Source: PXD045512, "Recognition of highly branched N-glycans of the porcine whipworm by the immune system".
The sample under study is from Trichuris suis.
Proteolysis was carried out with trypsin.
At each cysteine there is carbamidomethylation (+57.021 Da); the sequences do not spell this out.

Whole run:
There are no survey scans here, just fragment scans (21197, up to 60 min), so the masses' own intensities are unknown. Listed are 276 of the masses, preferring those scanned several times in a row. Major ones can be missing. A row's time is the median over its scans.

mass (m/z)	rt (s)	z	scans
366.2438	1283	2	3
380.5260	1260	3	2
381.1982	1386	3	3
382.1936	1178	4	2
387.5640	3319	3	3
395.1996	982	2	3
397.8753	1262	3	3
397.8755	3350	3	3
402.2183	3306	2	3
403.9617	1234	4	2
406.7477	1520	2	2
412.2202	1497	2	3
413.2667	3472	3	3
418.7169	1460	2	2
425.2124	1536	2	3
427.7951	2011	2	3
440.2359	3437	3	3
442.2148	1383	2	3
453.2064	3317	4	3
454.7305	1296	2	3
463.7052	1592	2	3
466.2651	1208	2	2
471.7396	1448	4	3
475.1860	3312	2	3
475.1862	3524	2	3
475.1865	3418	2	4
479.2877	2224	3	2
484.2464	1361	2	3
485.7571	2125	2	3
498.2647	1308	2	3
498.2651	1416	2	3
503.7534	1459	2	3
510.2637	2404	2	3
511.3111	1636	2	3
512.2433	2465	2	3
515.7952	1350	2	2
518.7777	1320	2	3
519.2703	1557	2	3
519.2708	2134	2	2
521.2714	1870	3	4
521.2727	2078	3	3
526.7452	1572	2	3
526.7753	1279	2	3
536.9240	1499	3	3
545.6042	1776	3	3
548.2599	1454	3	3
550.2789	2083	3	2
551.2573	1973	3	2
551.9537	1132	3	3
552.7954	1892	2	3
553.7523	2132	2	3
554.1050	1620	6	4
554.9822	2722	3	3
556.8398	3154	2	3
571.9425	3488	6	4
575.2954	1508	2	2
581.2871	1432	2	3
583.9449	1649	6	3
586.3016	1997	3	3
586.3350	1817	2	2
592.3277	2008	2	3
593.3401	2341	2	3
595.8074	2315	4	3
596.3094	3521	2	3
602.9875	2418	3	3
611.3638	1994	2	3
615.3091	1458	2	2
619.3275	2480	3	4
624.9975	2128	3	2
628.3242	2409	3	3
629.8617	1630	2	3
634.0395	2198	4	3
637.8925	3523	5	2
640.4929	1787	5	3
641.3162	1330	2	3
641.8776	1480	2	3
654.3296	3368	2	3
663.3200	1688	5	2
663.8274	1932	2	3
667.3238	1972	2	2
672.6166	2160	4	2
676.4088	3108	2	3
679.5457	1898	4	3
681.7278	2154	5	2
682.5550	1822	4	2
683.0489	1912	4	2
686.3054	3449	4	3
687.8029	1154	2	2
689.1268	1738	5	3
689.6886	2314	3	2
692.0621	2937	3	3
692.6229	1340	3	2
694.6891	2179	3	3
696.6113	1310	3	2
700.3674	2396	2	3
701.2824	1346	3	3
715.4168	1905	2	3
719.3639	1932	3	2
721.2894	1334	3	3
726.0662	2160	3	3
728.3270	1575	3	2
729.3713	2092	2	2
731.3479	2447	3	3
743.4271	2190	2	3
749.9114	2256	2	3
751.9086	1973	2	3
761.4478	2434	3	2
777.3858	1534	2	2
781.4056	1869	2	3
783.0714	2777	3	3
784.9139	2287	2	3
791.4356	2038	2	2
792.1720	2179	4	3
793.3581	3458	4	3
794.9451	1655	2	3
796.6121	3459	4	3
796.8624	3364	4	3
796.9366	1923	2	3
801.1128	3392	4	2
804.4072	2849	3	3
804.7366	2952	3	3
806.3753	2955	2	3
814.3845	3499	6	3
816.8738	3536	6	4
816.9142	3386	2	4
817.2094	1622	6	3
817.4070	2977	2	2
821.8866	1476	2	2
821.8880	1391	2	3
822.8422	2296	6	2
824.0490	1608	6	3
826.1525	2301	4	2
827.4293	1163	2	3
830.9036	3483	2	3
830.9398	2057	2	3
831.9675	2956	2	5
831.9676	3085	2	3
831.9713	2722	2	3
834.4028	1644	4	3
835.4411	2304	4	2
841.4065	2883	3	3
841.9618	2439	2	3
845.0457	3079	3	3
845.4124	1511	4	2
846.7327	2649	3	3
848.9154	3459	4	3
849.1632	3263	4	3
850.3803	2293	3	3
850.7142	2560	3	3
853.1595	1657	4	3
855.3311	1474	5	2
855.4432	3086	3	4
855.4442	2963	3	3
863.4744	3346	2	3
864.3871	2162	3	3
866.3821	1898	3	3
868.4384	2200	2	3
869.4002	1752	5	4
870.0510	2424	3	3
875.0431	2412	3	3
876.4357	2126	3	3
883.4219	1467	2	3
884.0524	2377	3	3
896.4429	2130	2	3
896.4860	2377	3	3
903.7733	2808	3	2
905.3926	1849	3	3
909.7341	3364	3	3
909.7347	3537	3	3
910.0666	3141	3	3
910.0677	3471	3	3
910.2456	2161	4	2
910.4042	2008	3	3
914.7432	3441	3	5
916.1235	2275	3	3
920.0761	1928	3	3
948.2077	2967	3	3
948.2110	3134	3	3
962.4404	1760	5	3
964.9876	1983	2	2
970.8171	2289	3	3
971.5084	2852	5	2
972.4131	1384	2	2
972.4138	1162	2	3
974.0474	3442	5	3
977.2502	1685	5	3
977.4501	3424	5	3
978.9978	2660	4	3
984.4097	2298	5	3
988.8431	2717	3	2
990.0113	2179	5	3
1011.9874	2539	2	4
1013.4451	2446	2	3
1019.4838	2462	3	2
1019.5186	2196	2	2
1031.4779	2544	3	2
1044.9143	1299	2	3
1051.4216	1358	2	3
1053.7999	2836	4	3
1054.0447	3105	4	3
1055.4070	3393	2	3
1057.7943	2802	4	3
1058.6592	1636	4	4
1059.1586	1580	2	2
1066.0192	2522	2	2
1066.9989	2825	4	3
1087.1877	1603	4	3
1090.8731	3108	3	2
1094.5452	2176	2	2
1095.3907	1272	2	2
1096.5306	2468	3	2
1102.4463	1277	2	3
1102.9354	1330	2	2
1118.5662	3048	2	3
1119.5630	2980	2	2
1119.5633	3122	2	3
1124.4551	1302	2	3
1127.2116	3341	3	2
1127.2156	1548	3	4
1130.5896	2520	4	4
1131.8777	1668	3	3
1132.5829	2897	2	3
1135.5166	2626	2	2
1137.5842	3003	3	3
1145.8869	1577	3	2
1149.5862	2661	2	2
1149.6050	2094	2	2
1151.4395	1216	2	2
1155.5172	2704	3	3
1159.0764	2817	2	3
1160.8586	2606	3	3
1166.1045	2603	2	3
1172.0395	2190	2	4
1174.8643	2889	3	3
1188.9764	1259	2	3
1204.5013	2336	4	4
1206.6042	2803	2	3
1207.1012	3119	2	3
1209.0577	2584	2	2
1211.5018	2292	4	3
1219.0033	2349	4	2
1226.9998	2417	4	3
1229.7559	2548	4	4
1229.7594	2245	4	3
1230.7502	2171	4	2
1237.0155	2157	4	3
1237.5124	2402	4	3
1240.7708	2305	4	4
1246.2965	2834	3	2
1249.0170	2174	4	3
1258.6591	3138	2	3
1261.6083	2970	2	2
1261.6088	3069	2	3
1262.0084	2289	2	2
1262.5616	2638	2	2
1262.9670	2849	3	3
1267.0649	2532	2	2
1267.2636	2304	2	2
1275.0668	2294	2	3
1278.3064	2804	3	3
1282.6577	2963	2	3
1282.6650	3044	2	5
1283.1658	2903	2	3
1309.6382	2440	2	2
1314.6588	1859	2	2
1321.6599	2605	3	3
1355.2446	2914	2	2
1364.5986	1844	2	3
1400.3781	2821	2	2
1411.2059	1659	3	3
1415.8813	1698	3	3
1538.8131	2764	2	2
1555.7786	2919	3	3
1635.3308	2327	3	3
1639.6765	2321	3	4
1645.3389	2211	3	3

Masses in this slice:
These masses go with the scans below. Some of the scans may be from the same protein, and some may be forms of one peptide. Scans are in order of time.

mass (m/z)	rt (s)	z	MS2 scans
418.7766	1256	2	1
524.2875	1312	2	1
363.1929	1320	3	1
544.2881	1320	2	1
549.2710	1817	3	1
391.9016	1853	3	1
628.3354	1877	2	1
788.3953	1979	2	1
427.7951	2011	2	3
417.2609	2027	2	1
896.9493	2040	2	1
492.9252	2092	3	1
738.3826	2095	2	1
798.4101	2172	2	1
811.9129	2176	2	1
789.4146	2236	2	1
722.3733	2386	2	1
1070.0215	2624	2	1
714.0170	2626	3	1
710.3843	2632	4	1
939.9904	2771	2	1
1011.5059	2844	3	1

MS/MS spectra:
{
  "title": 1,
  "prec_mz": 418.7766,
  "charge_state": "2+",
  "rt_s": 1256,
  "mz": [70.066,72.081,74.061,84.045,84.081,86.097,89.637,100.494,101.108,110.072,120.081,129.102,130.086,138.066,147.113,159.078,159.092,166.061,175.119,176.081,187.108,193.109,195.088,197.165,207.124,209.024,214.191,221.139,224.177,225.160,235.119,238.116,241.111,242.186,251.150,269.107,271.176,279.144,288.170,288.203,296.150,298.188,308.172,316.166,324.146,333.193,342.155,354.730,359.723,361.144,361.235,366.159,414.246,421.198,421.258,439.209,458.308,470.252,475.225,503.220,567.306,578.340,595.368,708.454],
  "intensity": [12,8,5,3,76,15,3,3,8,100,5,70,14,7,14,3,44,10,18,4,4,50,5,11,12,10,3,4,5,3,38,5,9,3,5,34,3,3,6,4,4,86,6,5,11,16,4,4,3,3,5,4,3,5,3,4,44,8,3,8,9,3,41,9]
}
Annotated peaks: 84.081 [Imm-K-NH3], 86.097 [Imm-L/I], 101.108 [Imm-K], 110.072 [Imm-H], 175.119 [y1], 195.088 [b2], 271.176 [y2-NH3], 288.203 [y2], 308.172 [b3], 421.258 [b4]
Rank 1: HGILKLR - 0.50

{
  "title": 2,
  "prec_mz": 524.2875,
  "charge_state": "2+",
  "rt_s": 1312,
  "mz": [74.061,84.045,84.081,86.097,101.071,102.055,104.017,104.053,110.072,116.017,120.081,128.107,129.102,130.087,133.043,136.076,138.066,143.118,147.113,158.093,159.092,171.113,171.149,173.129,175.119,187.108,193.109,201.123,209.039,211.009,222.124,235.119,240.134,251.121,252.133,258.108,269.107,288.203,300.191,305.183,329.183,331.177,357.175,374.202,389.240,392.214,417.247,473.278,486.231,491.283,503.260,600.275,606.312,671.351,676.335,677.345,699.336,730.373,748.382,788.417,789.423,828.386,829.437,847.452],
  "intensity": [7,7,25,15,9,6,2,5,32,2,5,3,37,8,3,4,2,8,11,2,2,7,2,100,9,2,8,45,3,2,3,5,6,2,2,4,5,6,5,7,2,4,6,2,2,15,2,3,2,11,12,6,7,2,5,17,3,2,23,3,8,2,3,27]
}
Annotated peaks: 74.061 [a1], 84.081 [Imm-K-NH3], 129.102 [y1-H2O], 130.087 [y1-NH3], 143.118 [int(VA-CO)], 147.113 [y1], 171.113 [int(VA)], 173.129 [a2], 187.108 [int(VS)], 201.123 [b2], 258.108 [int(AAD)], 300.191 [b3], 305.183 [y3], 357.175 [int(VAAD)], 374.202 [y4-H2O], 392.214 [y4], 491.283 [y5], 606.312 [y6], 677.345 [y7], 730.373 [y8-H2O], 748.382 [y8], 829.437 [y9-H2O], 847.452 [y9]
Rank 1: TVVAADVSGTK - 0.99

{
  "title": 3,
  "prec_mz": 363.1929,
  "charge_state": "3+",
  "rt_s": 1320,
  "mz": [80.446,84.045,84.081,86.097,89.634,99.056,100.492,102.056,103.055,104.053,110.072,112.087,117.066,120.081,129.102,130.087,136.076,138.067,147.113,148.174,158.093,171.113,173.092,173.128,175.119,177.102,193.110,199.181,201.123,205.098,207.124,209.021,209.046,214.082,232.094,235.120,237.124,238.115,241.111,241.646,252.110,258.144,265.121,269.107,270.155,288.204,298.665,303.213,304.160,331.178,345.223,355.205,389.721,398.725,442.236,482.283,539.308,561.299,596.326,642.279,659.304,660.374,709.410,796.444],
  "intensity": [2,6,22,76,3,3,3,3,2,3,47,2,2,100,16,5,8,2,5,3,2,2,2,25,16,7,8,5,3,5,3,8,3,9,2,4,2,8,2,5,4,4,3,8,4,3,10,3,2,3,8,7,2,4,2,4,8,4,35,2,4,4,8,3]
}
Annotated peaks: 86.097 [Imm-L/I], 110.072 [Imm-H], 112.087 [Imm-R-NH3], 120.081 [Imm-F], 158.093 [y1-NH3], 171.113 [int(LG)], 173.128 [int(SL-CO)], 175.119 [y1], 177.102 [a2], 201.123 [int(SL)], 205.098 [b2], 214.082 [int(GSS-H2O)], 232.094 [int(GSS)], 241.646 [y4^2], 252.110 [int(GGH)], 258.144 [int(SLG)], 270.155 [y5^2], 298.665 [y6^2], 345.223 [y3], 355.205 [y7^2], 389.721 [y8-H2O^2], 398.725 [y8^2], 442.236 [y9^2], 482.283 [y4], 539.308 [y5], 596.326 [y6], 709.410 [y7], 796.444 [y8]
Rank 1: FGSSLGGHAVR - 0.99

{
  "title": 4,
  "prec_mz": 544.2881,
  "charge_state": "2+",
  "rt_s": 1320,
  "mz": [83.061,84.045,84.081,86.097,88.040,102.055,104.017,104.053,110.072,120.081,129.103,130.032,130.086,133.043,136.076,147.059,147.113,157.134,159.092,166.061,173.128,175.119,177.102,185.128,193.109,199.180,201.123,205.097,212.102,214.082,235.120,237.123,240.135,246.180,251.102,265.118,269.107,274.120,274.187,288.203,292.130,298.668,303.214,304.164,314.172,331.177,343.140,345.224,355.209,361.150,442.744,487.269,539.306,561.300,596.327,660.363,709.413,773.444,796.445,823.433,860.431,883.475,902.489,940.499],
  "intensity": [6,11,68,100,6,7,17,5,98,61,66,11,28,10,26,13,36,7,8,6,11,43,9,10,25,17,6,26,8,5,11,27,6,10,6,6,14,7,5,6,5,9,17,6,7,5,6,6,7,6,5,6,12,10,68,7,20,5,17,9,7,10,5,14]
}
Same neutral mass as scan 3, at another charge and at about the same time. The peaks in common include that scan's y1, y3, y5, y6, y6^2, y7, y7^2 and y8.
Annotated peaks: 86.097 [Imm-L/I], 110.072 [Imm-H], 120.081 [Imm-F], 173.128 [int(SL-CO)], 175.119 [y1], 177.102 [a2], 201.123 [int(SL)], 205.097 [b2], 274.120 [b3-H2O], 274.187 [y2], 292.130 [b3], 298.668 [y6^2], 345.224 [y3], 355.209 [y7^2], 361.150 [b4-H2O], 539.306 [y5], 596.327 [y6], 709.413 [y7], 796.445 [y8], 883.475 [y9], 940.499 [y10]
Rank 1: FGSSLGGHAVR - 0.99

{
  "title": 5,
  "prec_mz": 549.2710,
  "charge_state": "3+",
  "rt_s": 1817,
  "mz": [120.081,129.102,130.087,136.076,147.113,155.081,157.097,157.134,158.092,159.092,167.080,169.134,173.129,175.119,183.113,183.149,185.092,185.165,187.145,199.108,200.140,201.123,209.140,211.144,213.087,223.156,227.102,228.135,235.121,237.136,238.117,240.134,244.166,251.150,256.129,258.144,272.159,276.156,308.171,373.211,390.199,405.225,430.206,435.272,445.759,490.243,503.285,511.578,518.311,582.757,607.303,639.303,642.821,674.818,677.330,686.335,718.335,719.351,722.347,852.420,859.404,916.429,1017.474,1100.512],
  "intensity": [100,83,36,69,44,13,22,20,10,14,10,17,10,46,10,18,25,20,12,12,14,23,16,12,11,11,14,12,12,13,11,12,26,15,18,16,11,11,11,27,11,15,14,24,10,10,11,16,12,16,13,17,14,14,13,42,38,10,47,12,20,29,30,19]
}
Annotated peaks: 120.081 [Imm-F], 158.092 [y1-NH3], 175.119 [y1], 183.149 [a2], 211.144 [b2], 238.117 [int(PSA-H2O)], 256.129 [int(PSA)], 272.159 [int(SAL)], 430.206 [y7^2], 435.272 [y3], 511.578 [y14^3], 582.757 [y10^2], 607.303 [y11-CH4SO^2], 639.303 [y11^2], 642.821 [y12-CH4SO^2], 674.818 [y12^2], 686.335 [y13-CH4SO^2], 718.335 [y13^2], 722.347 [y6], 859.404 [y7], 916.429 [y8], 1017.474 [y9], 1100.512 [y10-CH4SO]
Rank 1: IPSALM[Oxidation]TGHGDDLFR - 0.99

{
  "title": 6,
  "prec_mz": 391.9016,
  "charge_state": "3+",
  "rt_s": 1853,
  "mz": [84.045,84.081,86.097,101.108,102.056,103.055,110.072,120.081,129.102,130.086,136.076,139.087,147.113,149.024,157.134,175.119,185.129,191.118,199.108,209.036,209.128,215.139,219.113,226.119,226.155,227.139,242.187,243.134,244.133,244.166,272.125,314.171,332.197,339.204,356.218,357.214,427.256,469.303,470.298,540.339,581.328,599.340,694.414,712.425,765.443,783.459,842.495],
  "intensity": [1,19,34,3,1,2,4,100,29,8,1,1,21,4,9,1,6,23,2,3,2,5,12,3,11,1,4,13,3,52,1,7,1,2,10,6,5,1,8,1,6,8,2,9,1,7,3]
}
Annotated peaks: 84.045 [Imm-E-H2O], 84.081 [Imm-K-NH3], 86.097 [Imm-L/I], 101.108 [Imm-K], 102.056 [Imm-E], 120.081 [Imm-F], 129.102 [y1-H2O], 130.086 [y1-NH3], 147.113 [y1], 157.134 [int(AI-CO)], 185.129 [int(AI)], 191.118 [a2], 215.139 [int(IE-CO)], 219.113 [b2], 226.155 [y2-H2O], 227.139 [y2-NH3], 242.187 [int(LK)], 243.134 [int(IE)], 244.166 [y2], 314.171 [int(AIE)], 332.197 [b3], 356.218 [int(IEL)], 357.214 [int(LKD)], 427.256 [int(AIEL)], 469.303 [int(IELL)], 470.298 [int(LLKD)], 842.495 [y7]
Rank 1: FAIELLKDPK - 0.60

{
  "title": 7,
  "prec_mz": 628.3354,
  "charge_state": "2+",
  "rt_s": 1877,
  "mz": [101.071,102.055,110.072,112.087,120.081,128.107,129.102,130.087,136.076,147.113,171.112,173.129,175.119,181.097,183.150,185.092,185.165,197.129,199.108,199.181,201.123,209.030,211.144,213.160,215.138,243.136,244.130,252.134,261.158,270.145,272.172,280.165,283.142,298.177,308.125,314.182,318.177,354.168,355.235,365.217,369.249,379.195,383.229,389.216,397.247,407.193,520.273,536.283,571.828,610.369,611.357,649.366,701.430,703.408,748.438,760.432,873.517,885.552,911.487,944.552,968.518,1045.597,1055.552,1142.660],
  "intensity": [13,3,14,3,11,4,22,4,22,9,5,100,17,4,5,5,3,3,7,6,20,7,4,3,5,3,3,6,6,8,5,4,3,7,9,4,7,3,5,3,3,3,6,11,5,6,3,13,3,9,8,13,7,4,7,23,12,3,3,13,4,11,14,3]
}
Annotated peaks: 120.081 [Imm-F], 129.102 [y1-H2O], 130.087 [y1-NH3], 136.076 [Imm-Y], 147.113 [y1], 173.129 [a2], 185.165 [int(VL-CO)], 201.123 [b2], 213.160 [int(VL)], 244.130 [y2-NH3], 261.158 [y2], 270.145 [b3-H2O], 308.125 [int(SGY)], 318.177 [y3], 389.216 [y4], 407.193 [int(VSGY)], 536.283 [y5], 649.366 [y6], 748.438 [y7], 968.518 [y9], 1055.552 [y10]
Rank 1: TVSGYVLFAGNK - 0.99

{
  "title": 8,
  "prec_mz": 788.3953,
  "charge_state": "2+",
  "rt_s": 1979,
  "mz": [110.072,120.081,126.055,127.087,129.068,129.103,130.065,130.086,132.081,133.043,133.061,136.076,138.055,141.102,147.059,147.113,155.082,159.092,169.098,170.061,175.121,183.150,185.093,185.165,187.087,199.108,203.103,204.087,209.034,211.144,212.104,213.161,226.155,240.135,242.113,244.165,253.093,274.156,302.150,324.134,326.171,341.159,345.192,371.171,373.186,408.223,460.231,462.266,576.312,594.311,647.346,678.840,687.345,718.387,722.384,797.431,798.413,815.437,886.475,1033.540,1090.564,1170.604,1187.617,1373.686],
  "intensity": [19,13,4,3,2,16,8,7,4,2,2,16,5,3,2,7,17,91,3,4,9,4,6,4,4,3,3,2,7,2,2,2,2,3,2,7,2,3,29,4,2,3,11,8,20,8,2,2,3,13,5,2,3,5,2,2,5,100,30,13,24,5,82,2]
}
Annotated peaks: 120.081 [Imm-F], 127.087 [int(PG-CO)], 141.102 [int(AP-CO)], 155.082 [int(PG)], 159.092 [Imm-W], 169.098 [int(AP)], 175.121 [y1], 185.093 [b2-H2O], 203.103 [b2], 240.135 [int(APA)], 302.150 [int(PGF)], 341.159 [int(WPG)], 371.171 [b3-H2O], 373.186 [int(PGFA)], 408.223 [y8^2], 462.266 [y4], 576.312 [y5], 594.311 [y12^2], 647.346 [y6], 678.840 [y13-NH3^2], 687.345 [y13^2], 718.387 [y7], 797.431 [y8-H2O], 798.413 [y8-NH3], 815.437 [y8], 886.475 [y9], 1033.540 [y10], 1090.564 [y11], 1170.604 [y12-NH3], 1187.617 [y12], 1373.686 [y13]
Rank 1: TTWPGFAPAANSSLR - 0.90

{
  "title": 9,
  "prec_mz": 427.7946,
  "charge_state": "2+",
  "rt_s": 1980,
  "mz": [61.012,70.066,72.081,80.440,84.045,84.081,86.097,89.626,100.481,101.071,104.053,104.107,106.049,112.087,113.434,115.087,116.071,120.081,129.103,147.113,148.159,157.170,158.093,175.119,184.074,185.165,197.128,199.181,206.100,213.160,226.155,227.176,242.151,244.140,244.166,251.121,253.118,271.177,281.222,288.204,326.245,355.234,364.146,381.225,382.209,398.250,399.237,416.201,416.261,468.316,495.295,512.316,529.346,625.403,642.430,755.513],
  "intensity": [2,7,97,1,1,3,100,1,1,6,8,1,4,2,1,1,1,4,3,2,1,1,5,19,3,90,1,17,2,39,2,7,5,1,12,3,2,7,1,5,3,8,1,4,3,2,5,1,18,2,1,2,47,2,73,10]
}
Annotated peaks: none made
Rank 1: no confident match

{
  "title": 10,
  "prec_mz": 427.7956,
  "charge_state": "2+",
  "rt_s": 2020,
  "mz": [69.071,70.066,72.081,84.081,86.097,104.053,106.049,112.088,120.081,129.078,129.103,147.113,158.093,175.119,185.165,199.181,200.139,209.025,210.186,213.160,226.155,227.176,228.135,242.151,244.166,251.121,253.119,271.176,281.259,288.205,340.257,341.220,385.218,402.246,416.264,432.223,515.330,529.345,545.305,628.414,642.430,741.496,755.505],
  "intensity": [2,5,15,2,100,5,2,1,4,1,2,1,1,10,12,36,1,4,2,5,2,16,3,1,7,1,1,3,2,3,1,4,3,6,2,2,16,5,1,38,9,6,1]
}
Annotated peaks: 86.097 [Imm-L/I], 112.088 [Imm-R-NH3], 158.093 [y1-NH3], 175.119 [y1], 199.181 [a2], 200.139 [int(IN-CO)], 227.176 [b2], 228.135 [int(IN)], 271.176 [y2-NH3], 288.205 [y2], 340.257 [b3], 341.220 [int(LIN)], 385.218 [y3-NH3], 402.246 [y3], 515.330 [y4], 628.414 [y5], 741.496 [y6]
Rank 1: ILLINLR - 0.98

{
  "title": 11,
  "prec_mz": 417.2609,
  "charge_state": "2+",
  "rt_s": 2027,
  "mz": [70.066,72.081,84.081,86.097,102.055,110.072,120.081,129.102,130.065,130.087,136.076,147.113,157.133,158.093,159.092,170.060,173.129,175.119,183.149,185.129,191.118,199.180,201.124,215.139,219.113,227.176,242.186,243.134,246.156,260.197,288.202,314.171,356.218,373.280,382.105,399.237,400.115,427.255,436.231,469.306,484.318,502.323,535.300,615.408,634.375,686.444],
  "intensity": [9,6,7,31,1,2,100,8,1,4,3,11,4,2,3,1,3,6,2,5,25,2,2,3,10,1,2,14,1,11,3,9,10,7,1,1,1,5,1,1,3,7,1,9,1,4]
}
Annotated peaks: 84.081 [Imm-K-NH3], 86.097 [Imm-L/I], 102.055 [Imm-E], 120.081 [Imm-F], 129.102 [y1-H2O], 130.087 [y1-NH3], 147.113 [y1], 157.133 [int(AI-CO)], 185.129 [int(AI)], 191.118 [a2], 199.180 [int(LL-CO)], 215.139 [int(IE-CO)], 219.113 [b2], 227.176 [int(LL)], 242.186 [y2-H2O], 243.134 [int(IE)], 260.197 [y2], 314.171 [int(AIE)], 356.218 [int(IEL)], 373.280 [y3], 427.255 [int(AIEL)], 484.318 [y4-H2O], 502.323 [y4], 615.408 [y5], 686.444 [y6]
Rank 1: FAIELLK - 0.99

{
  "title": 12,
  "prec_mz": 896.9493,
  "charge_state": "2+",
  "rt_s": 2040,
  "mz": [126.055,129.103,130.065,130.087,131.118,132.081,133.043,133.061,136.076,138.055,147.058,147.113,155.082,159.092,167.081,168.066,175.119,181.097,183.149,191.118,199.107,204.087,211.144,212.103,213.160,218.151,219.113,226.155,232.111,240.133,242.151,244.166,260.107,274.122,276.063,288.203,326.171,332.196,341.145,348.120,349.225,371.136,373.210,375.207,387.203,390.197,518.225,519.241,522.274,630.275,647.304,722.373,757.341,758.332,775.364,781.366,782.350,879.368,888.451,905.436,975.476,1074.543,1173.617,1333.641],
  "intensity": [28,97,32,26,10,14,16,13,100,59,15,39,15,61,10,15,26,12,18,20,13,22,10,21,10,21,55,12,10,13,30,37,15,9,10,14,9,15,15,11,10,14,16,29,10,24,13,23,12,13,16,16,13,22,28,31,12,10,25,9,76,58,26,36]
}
Annotated peaks: 129.103 [y1-H2O], 130.087 [y1-NH3], 133.043 [Imm-C(cam)], 147.113 [y1], 191.118 [a2], 218.151 [y2], 219.113 [b2], 332.196 [b3], 390.197 [y4], 519.241 [y5], 630.275 [y6-NH3], 647.304 [y6], 757.341 [y7-H2O], 758.332 [y7-NH3], 775.364 [y7], 888.451 [y8], 975.476 [y9], 1074.543 [y10], 1173.617 [y11], 1333.641 [y12]
Rank 1: FALQCVVSLQQEGDAK - 0.99

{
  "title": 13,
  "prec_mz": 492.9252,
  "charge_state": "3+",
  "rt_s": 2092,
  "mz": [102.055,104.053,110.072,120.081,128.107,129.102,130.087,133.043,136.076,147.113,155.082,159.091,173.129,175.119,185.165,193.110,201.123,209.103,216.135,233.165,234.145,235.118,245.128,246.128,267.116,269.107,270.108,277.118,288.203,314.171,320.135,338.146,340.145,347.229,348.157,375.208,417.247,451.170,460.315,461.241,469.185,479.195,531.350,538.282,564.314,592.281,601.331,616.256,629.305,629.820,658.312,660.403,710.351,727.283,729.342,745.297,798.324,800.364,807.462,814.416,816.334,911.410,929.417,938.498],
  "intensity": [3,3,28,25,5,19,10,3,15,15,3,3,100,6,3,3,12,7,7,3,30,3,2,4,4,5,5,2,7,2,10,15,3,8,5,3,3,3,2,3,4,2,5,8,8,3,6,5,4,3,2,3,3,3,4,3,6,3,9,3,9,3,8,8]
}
Annotated peaks: 102.055 [Imm-E], 104.053 [Imm-M], 110.072 [Imm-H], 120.081 [Imm-F], 129.102 [y1-H2O], 130.087 [y1-NH3], 147.113 [y1], 173.129 [a2], 201.123 [b2], 209.103 [int(AH)], 216.135 [y2-H2O], 234.145 [y2], 269.107 [int(HM)], 277.118 [int(FE)], 314.171 [int(LEA)], 320.135 [int(EAH-H2O)], 338.146 [int(EAH)], 340.145 [int(AHM)], 347.229 [y3], 348.157 [int(FEA)], 460.315 [y4], 461.241 [y8-NH3^2], 469.185 [int(EAHM)], 479.195 [int(MFEA)], 531.350 [y5], 538.282 [y9^2], 807.462 [y7], 938.498 [y8]
Rank 1: SLEAHMFEALISK at M+1 - 0.99

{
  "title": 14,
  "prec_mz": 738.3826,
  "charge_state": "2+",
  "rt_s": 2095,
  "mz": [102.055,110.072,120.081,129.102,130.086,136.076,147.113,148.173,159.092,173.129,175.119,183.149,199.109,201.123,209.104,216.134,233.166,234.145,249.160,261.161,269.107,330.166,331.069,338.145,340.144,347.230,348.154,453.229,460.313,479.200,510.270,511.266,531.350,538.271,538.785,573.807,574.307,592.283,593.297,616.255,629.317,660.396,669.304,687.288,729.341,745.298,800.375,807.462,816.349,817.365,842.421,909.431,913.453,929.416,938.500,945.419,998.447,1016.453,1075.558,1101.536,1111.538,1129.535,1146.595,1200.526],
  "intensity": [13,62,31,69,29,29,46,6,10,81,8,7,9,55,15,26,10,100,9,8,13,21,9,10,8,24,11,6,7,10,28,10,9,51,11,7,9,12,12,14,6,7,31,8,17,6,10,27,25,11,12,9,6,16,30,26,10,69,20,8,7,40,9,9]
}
Annotated peaks: 102.055 [Imm-E], 110.072 [Imm-H], 120.081 [Imm-F], 129.102 [y1-H2O], 130.086 [y1-NH3], 147.113 [y1], 173.129 [a2], 201.123 [b2], 209.104 [int(AH)], 216.134 [y2-H2O], 234.145 [y2], 269.107 [int(HM)], 330.166 [b3], 338.145 [int(EAH)], 340.144 [int(AHM)], 347.230 [y3], 348.154 [int(FEA)], 460.313 [y4], 531.350 [y5], 573.807 [y10^2], 574.307 [y10^2 isotope], 629.317 [y11-H2O^2], 660.396 [y6], 669.304 [b6], 807.462 [y7], 938.500 [y8], 945.419 [b8], 998.447 [b9-H2O], 1016.453 [b9], 1075.558 [y9], 1101.536 [a10], 1129.535 [b10], 1146.595 [y10]
Rank 1: SLEAHMFEALISK - 0.99

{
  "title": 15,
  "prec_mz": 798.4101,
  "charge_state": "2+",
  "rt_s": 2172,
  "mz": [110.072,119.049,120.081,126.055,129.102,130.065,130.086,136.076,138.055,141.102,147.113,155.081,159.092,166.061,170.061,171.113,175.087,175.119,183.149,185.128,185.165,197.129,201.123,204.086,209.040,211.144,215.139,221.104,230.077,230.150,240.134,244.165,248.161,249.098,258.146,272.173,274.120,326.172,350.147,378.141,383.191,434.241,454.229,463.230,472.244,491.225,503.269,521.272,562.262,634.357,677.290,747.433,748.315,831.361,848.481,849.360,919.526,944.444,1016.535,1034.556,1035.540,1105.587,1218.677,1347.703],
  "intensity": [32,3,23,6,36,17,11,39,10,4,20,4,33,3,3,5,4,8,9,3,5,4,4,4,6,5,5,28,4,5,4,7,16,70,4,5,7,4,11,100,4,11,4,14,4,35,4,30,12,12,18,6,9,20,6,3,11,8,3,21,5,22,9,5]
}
Annotated peaks: 110.072 [Imm-H], 129.102 [y1-H2O], 130.086 [y1-NH3], 147.113 [y1], 159.092 [Imm-W], 185.128 [int(LA)], 197.129 [int(TL-H2O)], 201.123 [int(IS)], 215.139 [int(TL)], 221.104 [a2], 230.150 [y2-H2O], 248.161 [y2], 249.098 [b2], 274.120 [int(SW)], 350.147 [a3], 378.141 [b3], 434.241 [y3], 463.230 [a4], 491.225 [b4], 521.272 [y4], 562.262 [b5], 634.357 [y5], 677.290 [b6], 747.433 [y6], 831.361 [b8-H2O], 848.481 [y7], 919.526 [y8], 944.444 [b9-H2O], 1016.535 [y9-H2O], 1034.556 [y9], 1105.587 [y10], 1218.677 [y11], 1347.703 [y12]
Rank 1: [Gln->pyro-Glu]-QHELADATLISWTK - 0.99

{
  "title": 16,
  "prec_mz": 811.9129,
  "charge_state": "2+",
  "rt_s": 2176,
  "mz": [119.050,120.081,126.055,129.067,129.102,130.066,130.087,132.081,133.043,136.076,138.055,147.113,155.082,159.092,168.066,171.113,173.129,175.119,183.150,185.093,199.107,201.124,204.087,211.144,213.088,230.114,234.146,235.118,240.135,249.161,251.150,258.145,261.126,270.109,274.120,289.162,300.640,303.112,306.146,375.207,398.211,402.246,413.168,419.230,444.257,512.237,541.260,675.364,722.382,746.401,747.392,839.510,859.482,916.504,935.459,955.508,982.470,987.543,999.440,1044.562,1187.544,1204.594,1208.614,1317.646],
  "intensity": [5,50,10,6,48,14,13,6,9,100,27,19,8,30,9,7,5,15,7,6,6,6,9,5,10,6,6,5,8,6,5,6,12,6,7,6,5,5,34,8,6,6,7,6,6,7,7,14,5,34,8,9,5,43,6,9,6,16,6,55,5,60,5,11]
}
Annotated peaks: 129.067 [int(GA)], 133.043 [Imm-C(cam)], 136.076 [Imm-Y], 171.113 [int(GI)], 175.119 [y1], 274.120 [int(LC)], 289.162 [y2], 306.146 [b3], 402.246 [y3], 419.230 [b4], 675.364 [y5], 746.401 [y6], 859.482 [y7], 916.504 [y8], 987.543 [y9], 1044.562 [y10], 1204.594 [y11]
Rank 1: AAYLCGAGIACLLNR - 0.99

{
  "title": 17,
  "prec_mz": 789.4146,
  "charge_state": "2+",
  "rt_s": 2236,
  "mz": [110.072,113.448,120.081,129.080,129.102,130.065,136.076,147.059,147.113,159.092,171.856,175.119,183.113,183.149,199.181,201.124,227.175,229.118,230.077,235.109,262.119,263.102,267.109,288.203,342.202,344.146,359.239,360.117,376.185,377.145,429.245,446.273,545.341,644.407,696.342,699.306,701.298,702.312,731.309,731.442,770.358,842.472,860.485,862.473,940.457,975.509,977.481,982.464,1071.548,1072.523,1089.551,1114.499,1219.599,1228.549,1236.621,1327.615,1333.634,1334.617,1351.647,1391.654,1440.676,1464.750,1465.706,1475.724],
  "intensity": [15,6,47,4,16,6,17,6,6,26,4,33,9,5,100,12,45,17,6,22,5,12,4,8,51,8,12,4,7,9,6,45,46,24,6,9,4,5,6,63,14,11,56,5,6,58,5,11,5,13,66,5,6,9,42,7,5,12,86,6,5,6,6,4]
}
Annotated peaks: 120.081 [Imm-F], 175.119 [y1], 199.181 [a2], 201.124 [int(LD-CO)], 227.175 [b2], 229.118 [int(LD)], 230.077 [int(ND)], 235.109 [int(DF-CO)], 262.119 [int(FN)], 263.102 [int(DF)], 288.203 [y2], 342.202 [b3], 359.239 [y3], 376.185 [int(LDF)], 377.145 [int(DFN)], 429.245 [y4-NH3], 446.273 [y4], 545.341 [y5], 644.407 [y6], 731.442 [y7], 842.472 [y8-H2O], 860.485 [y8], 975.509 [y9], 1071.548 [y10-H2O], 1072.523 [y10-NH3], 1089.551 [y10], 1236.621 [y11], 1333.634 [y12-H2O], 1334.617 [y12-NH3], 1351.647 [y12]
Rank 1: ILDFNDESVVSALR - 0.99

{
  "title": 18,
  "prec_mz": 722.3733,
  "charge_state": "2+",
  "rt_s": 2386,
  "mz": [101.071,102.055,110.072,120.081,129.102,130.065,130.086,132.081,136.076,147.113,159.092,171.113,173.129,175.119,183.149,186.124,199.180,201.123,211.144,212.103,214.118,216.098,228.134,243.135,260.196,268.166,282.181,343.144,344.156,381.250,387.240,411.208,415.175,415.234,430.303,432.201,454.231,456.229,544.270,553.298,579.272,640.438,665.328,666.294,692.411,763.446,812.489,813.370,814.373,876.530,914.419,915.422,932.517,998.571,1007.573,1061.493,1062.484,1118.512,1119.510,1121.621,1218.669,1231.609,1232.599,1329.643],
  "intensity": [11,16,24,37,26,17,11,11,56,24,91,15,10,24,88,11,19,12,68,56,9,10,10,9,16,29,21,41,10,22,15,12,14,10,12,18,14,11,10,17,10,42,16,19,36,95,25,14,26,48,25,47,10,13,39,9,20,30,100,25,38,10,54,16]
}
Annotated peaks: 120.081 [Imm-F], 175.119 [y1], 183.149 [a2], 211.144 [b2], 268.166 [int(PLG)], 381.250 [b4], 415.175 [y3-NH3], 415.234 [int(PLGF)], 432.201 [y3], 579.272 [y4], 666.294 [y5], 813.370 [y6], 814.373 [y6 isotope], 914.419 [y7], 915.422 [y7 isotope], 1061.493 [y8], 1118.512 [y9], 1119.510 [y9 isotope], 1231.609 [y10]
Rank 1: IPLGFTFSFPCR at M+2 - 0.99

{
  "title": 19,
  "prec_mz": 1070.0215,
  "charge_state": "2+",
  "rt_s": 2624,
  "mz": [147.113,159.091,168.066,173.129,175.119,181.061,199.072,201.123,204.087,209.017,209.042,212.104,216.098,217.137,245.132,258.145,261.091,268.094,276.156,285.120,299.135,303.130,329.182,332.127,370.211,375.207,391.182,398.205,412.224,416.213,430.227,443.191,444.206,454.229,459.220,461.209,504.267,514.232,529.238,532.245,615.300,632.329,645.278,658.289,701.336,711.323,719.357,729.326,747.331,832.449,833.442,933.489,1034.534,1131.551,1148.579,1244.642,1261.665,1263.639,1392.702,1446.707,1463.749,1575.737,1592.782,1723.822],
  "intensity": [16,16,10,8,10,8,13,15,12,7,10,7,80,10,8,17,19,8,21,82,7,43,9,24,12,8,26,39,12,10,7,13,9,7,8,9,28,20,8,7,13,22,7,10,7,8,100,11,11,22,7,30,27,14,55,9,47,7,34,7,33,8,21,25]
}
Annotated peaks: 147.113 [y1], 173.129 [int(SI-CO)], 199.072 [b2-NH3], 201.123 [int(SI)], 216.098 [b2], 217.137 [int(IM-CO)], 245.132 [int(IM)], 258.145 [y2-H2O], 261.091 [int(ME)], 276.156 [y2], 285.120 [b3-H2O], 303.130 [b3], 329.182 [int(QSI)], 332.127 [int(MEA)], 391.182 [y3], 398.205 [b4-H2O], 416.213 [b4], 430.227 [int(LNTT)], 444.206 [int(SQLD)], 461.209 [int(SIME)], 504.267 [y4], 615.300 [y5-NH3], 632.329 [y5], 658.289 [b6-H2O], 719.357 [y6], 729.326 [b7-H2O], 747.331 [b7], 832.449 [y7], 933.489 [y8], 1034.534 [y9], 1131.551 [y10-NH3], 1148.579 [y10], 1244.642 [y11-NH3], 1261.665 [y11], 1392.702 [y12], 1446.707 [y13-NH3], 1463.749 [y13], 1592.782 [y14], 1723.822 [y15]
Rank 1: SQSIMEAMLNTTISQLDEK - 0.99

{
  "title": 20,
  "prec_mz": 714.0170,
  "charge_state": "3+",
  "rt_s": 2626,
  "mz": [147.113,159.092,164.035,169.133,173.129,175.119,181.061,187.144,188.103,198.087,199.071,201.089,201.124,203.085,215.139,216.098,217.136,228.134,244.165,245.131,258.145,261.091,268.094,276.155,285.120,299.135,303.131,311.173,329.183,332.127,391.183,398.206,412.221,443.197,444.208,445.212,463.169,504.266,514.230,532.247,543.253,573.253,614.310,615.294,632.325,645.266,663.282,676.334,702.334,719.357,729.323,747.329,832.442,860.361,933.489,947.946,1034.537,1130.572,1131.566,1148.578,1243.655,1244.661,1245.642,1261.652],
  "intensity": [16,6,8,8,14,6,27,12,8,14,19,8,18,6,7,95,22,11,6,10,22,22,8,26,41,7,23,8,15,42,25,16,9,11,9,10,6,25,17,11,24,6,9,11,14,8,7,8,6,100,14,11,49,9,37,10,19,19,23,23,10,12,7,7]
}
Annotated peaks: 147.113 [y1], 173.129 [int(SI-CO)], 187.144 [int(TI-CO)], 188.103 [a2], 198.087 [b2-H2O], 199.071 [b2-NH3], 201.089 [int(EA)], 201.124 [int(SI)], 203.085 [int(AM)], 215.139 [int(TI)], 216.098 [b2], 217.136 [int(IM-CO)], 228.134 [int(LN)], 245.131 [int(IM)], 258.145 [y2-H2O], 261.091 [int(ME)], 276.155 [y2], 285.120 [b3-H2O], 303.131 [b3], 311.173 [int(QSI-H2O)], 329.183 [int(QSI)], 332.127 [int(MEA)], 391.183 [y3], 398.206 [b4-H2O], 444.208 [int(SQLD)], 445.212 [int(IMEA)], 463.169 [int(MEAM)], 504.266 [y4], 614.310 [y5-H2O], 615.294 [y5-NH3], 632.325 [y5], 702.334 [y6-NH3], 719.357 [y6], 729.323 [b7-H2O], 747.329 [b7], 832.442 [y7], 860.361 [b8-H2O], 933.489 [y8], 1034.537 [y9], 1130.572 [y10-H2O], 1131.566 [y10-H2O isotope], 1148.578 [y10], 1243.655 [y11-H2O], 1244.661 [y11-H2O isotope]
Rank 1: SQSIMEAMLNTTISQLDEK at M+1 - 0.99

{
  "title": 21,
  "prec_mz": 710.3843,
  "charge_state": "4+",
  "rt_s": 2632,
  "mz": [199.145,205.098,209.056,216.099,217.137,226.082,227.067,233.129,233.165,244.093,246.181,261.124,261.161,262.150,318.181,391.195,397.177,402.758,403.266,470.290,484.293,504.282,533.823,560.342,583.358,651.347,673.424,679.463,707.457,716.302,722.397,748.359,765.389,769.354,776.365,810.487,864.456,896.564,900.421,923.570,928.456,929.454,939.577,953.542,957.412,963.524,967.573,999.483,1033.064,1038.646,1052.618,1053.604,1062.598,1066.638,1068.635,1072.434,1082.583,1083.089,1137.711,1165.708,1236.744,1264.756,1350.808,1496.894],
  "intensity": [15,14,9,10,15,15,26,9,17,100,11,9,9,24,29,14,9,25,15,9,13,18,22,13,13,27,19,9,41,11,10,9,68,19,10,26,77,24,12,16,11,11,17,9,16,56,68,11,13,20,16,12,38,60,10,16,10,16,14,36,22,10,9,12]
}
Annotated peaks: 216.099 [a2], 226.082 [b2-H2O], 227.067 [b2-NH3], 244.093 [b2], 246.181 [y2], 318.181 [int(LGF)], 397.177 [b4-NH3], 560.342 [y5], 583.358 [y10^2], 673.424 [y6], 810.487 [y7], 923.570 [y8], 1033.064 [y18^2], 1052.618 [y9], 1082.583 [y19^2], 1083.089 [y19^2 isotope], 1165.708 [y10], 1236.744 [y11], 1496.894 [y13]
Rank 1: DQLGFIVTDSHQFIALELHINSLVK at M+1 - 0.98

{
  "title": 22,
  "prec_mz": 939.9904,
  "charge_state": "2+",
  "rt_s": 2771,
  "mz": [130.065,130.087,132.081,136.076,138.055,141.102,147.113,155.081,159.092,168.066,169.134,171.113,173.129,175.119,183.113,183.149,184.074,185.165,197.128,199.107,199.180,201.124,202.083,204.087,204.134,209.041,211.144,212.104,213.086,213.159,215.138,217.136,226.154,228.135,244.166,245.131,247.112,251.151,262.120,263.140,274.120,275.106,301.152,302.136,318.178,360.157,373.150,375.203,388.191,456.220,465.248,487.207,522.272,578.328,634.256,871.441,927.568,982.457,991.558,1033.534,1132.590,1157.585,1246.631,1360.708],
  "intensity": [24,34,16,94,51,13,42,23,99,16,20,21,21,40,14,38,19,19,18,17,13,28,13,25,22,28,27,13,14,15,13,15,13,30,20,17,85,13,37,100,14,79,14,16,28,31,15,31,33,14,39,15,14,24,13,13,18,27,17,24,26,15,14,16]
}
Annotated peaks: 130.087 [y1-NH3], 147.113 [y1], 204.134 [y2], 274.120 [b2], 301.152 [y3-NH3], 318.178 [y3], 465.248 [y4], 578.328 [y5], 1033.534 [y9], 1132.590 [y10], 1360.708 [y12]
Rank 1: CILMDLVNNNLLFNGK at M+1 - 0.99

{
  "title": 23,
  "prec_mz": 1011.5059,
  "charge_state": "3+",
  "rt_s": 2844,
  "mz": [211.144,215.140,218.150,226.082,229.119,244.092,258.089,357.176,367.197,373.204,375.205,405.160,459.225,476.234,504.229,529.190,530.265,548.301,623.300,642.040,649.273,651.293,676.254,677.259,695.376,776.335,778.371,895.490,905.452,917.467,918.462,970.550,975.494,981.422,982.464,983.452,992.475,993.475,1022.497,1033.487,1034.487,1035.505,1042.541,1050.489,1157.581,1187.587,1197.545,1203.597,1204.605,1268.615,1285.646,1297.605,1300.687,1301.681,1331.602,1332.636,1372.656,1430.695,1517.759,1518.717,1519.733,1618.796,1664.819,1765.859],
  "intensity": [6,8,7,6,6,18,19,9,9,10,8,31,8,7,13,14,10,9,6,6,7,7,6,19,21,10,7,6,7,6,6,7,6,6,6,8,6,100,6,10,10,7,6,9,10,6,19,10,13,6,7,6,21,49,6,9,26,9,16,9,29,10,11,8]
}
Annotated peaks: 367.197 [y3], 375.205 [int(VAGF)], 530.265 [y4], 778.371 [b6], 905.452 [y7], 993.475 [b8], 1022.497 [a9], 1034.487 [y8], 1050.489 [b9], 1197.545 [y9]
Rank 1: IMQELYTNGPLVAGFTVYEDFLYYGK at M+1 - 0.85

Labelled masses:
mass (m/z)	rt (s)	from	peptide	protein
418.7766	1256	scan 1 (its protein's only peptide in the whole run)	HGILKLR (uncertain)	Lipid-binding serum glycoprotein C-terminal domain-containing protein (A0A085M2G0), if the peptide is right (rests on one peptide)
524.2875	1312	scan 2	TVVAADVSGTK	DUF7596 domain-containing protein (A0A085N294)
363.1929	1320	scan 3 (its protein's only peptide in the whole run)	FGSSLGGHAVR	Tryptophan--tRNA ligase, cytoplasmic (A0A085M8I9) (rests on one peptide)
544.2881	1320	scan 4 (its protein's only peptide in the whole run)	FGSSLGGHAVR	Tryptophan--tRNA ligase, cytoplasmic (A0A085M8I9) (rests on one peptide)
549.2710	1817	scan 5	IPSALM[Oxidation]TGHGDDLFR	Phosphotransferase (A0A085MA80)
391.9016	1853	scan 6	FAIELLKDPK (uncertain)	Phosphotransferase (A0A085MA80), if the peptide is right
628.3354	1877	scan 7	TVSGYVLFAGNK	DUF7596 domain-containing protein (A0A085N294)
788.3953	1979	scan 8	TTWPGFAPAANSSLR	DUF7596 domain-containing protein (A0A085N294)
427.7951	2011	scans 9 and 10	ILLINLR	Phosphotransferase (A0A085MA80)
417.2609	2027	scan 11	FAIELLK	Phosphotransferase (A0A085MA80)
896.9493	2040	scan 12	FALQCVVSLQQEGDAK	DUF7596 domain-containing protein (A0A085N294)
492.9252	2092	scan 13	SLEAHMFEALISK at M+1	DUF7596 domain-containing protein (A0A085N294)
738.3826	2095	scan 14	SLEAHMFEALISK	DUF7596 domain-containing protein (A0A085N294)
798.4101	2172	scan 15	[Gln->pyro-Glu]-QHELADATLISWTK	Phosphotransferase (A0A085MA80)
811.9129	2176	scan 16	AAYLCGAGIACLLNR	Phosphotransferase (A0A085MA80)
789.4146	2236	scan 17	ILDFNDESVVSALR	DUF7596 domain-containing protein (A0A085N294)
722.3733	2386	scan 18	IPLGFTFSFPCR at M+2	Phosphotransferase (A0A085MA80)
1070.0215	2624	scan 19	SQSIMEAMLNTTISQLDEK	DUF7596 domain-containing protein (A0A085N294)
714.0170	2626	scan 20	SQSIMEAMLNTTISQLDEK at M+1	DUF7596 domain-containing protein (A0A085N294)
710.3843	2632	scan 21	DQLGFIVTDSHQFIALELHINSLVK at M+1	DUF7596 domain-containing protein (A0A085N294)
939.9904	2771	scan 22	CILMDLVNNNLLFNGK at M+1	Phosphotransferase (A0A085MA80)
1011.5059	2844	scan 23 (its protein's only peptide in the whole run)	IMQELYTNGPLVAGFTVYEDFLYYGK at M+1	Tryptophan--tRNA ligase, cytoplasmic (A0A085M8I9) (rests on one peptide)

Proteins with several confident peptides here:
- Scans 2, 7, 8, 12, 13, 14, 17, 19, 20 and 21: 8 peptides of DUF7596 domain-containing protein (M513_02030, A0A085N294). These scans cover residues 90-104, 145-155, 226-238, 267-291, 310-323, 345-372 and 380-398 of its 457 residues.
- Scans 3, 4 and 23: 2 peptides of Tryptophan--tRNA ligase, cytoplasmic (M513_05641, A0A085M8I9). These scans cover residues 1145-1170 and 1177-1187 of its 1256 residues.
- Scans 5, 10, 11, 15, 16, 18 and 22: 7 peptides of Phosphotransferase (M513_04903, A0A085MA80). These scans cover residues 120-126, 139-153, 173-198, 334-349, 413-427 and 454-460 of its 494 residues. Scan 6 may belong here too.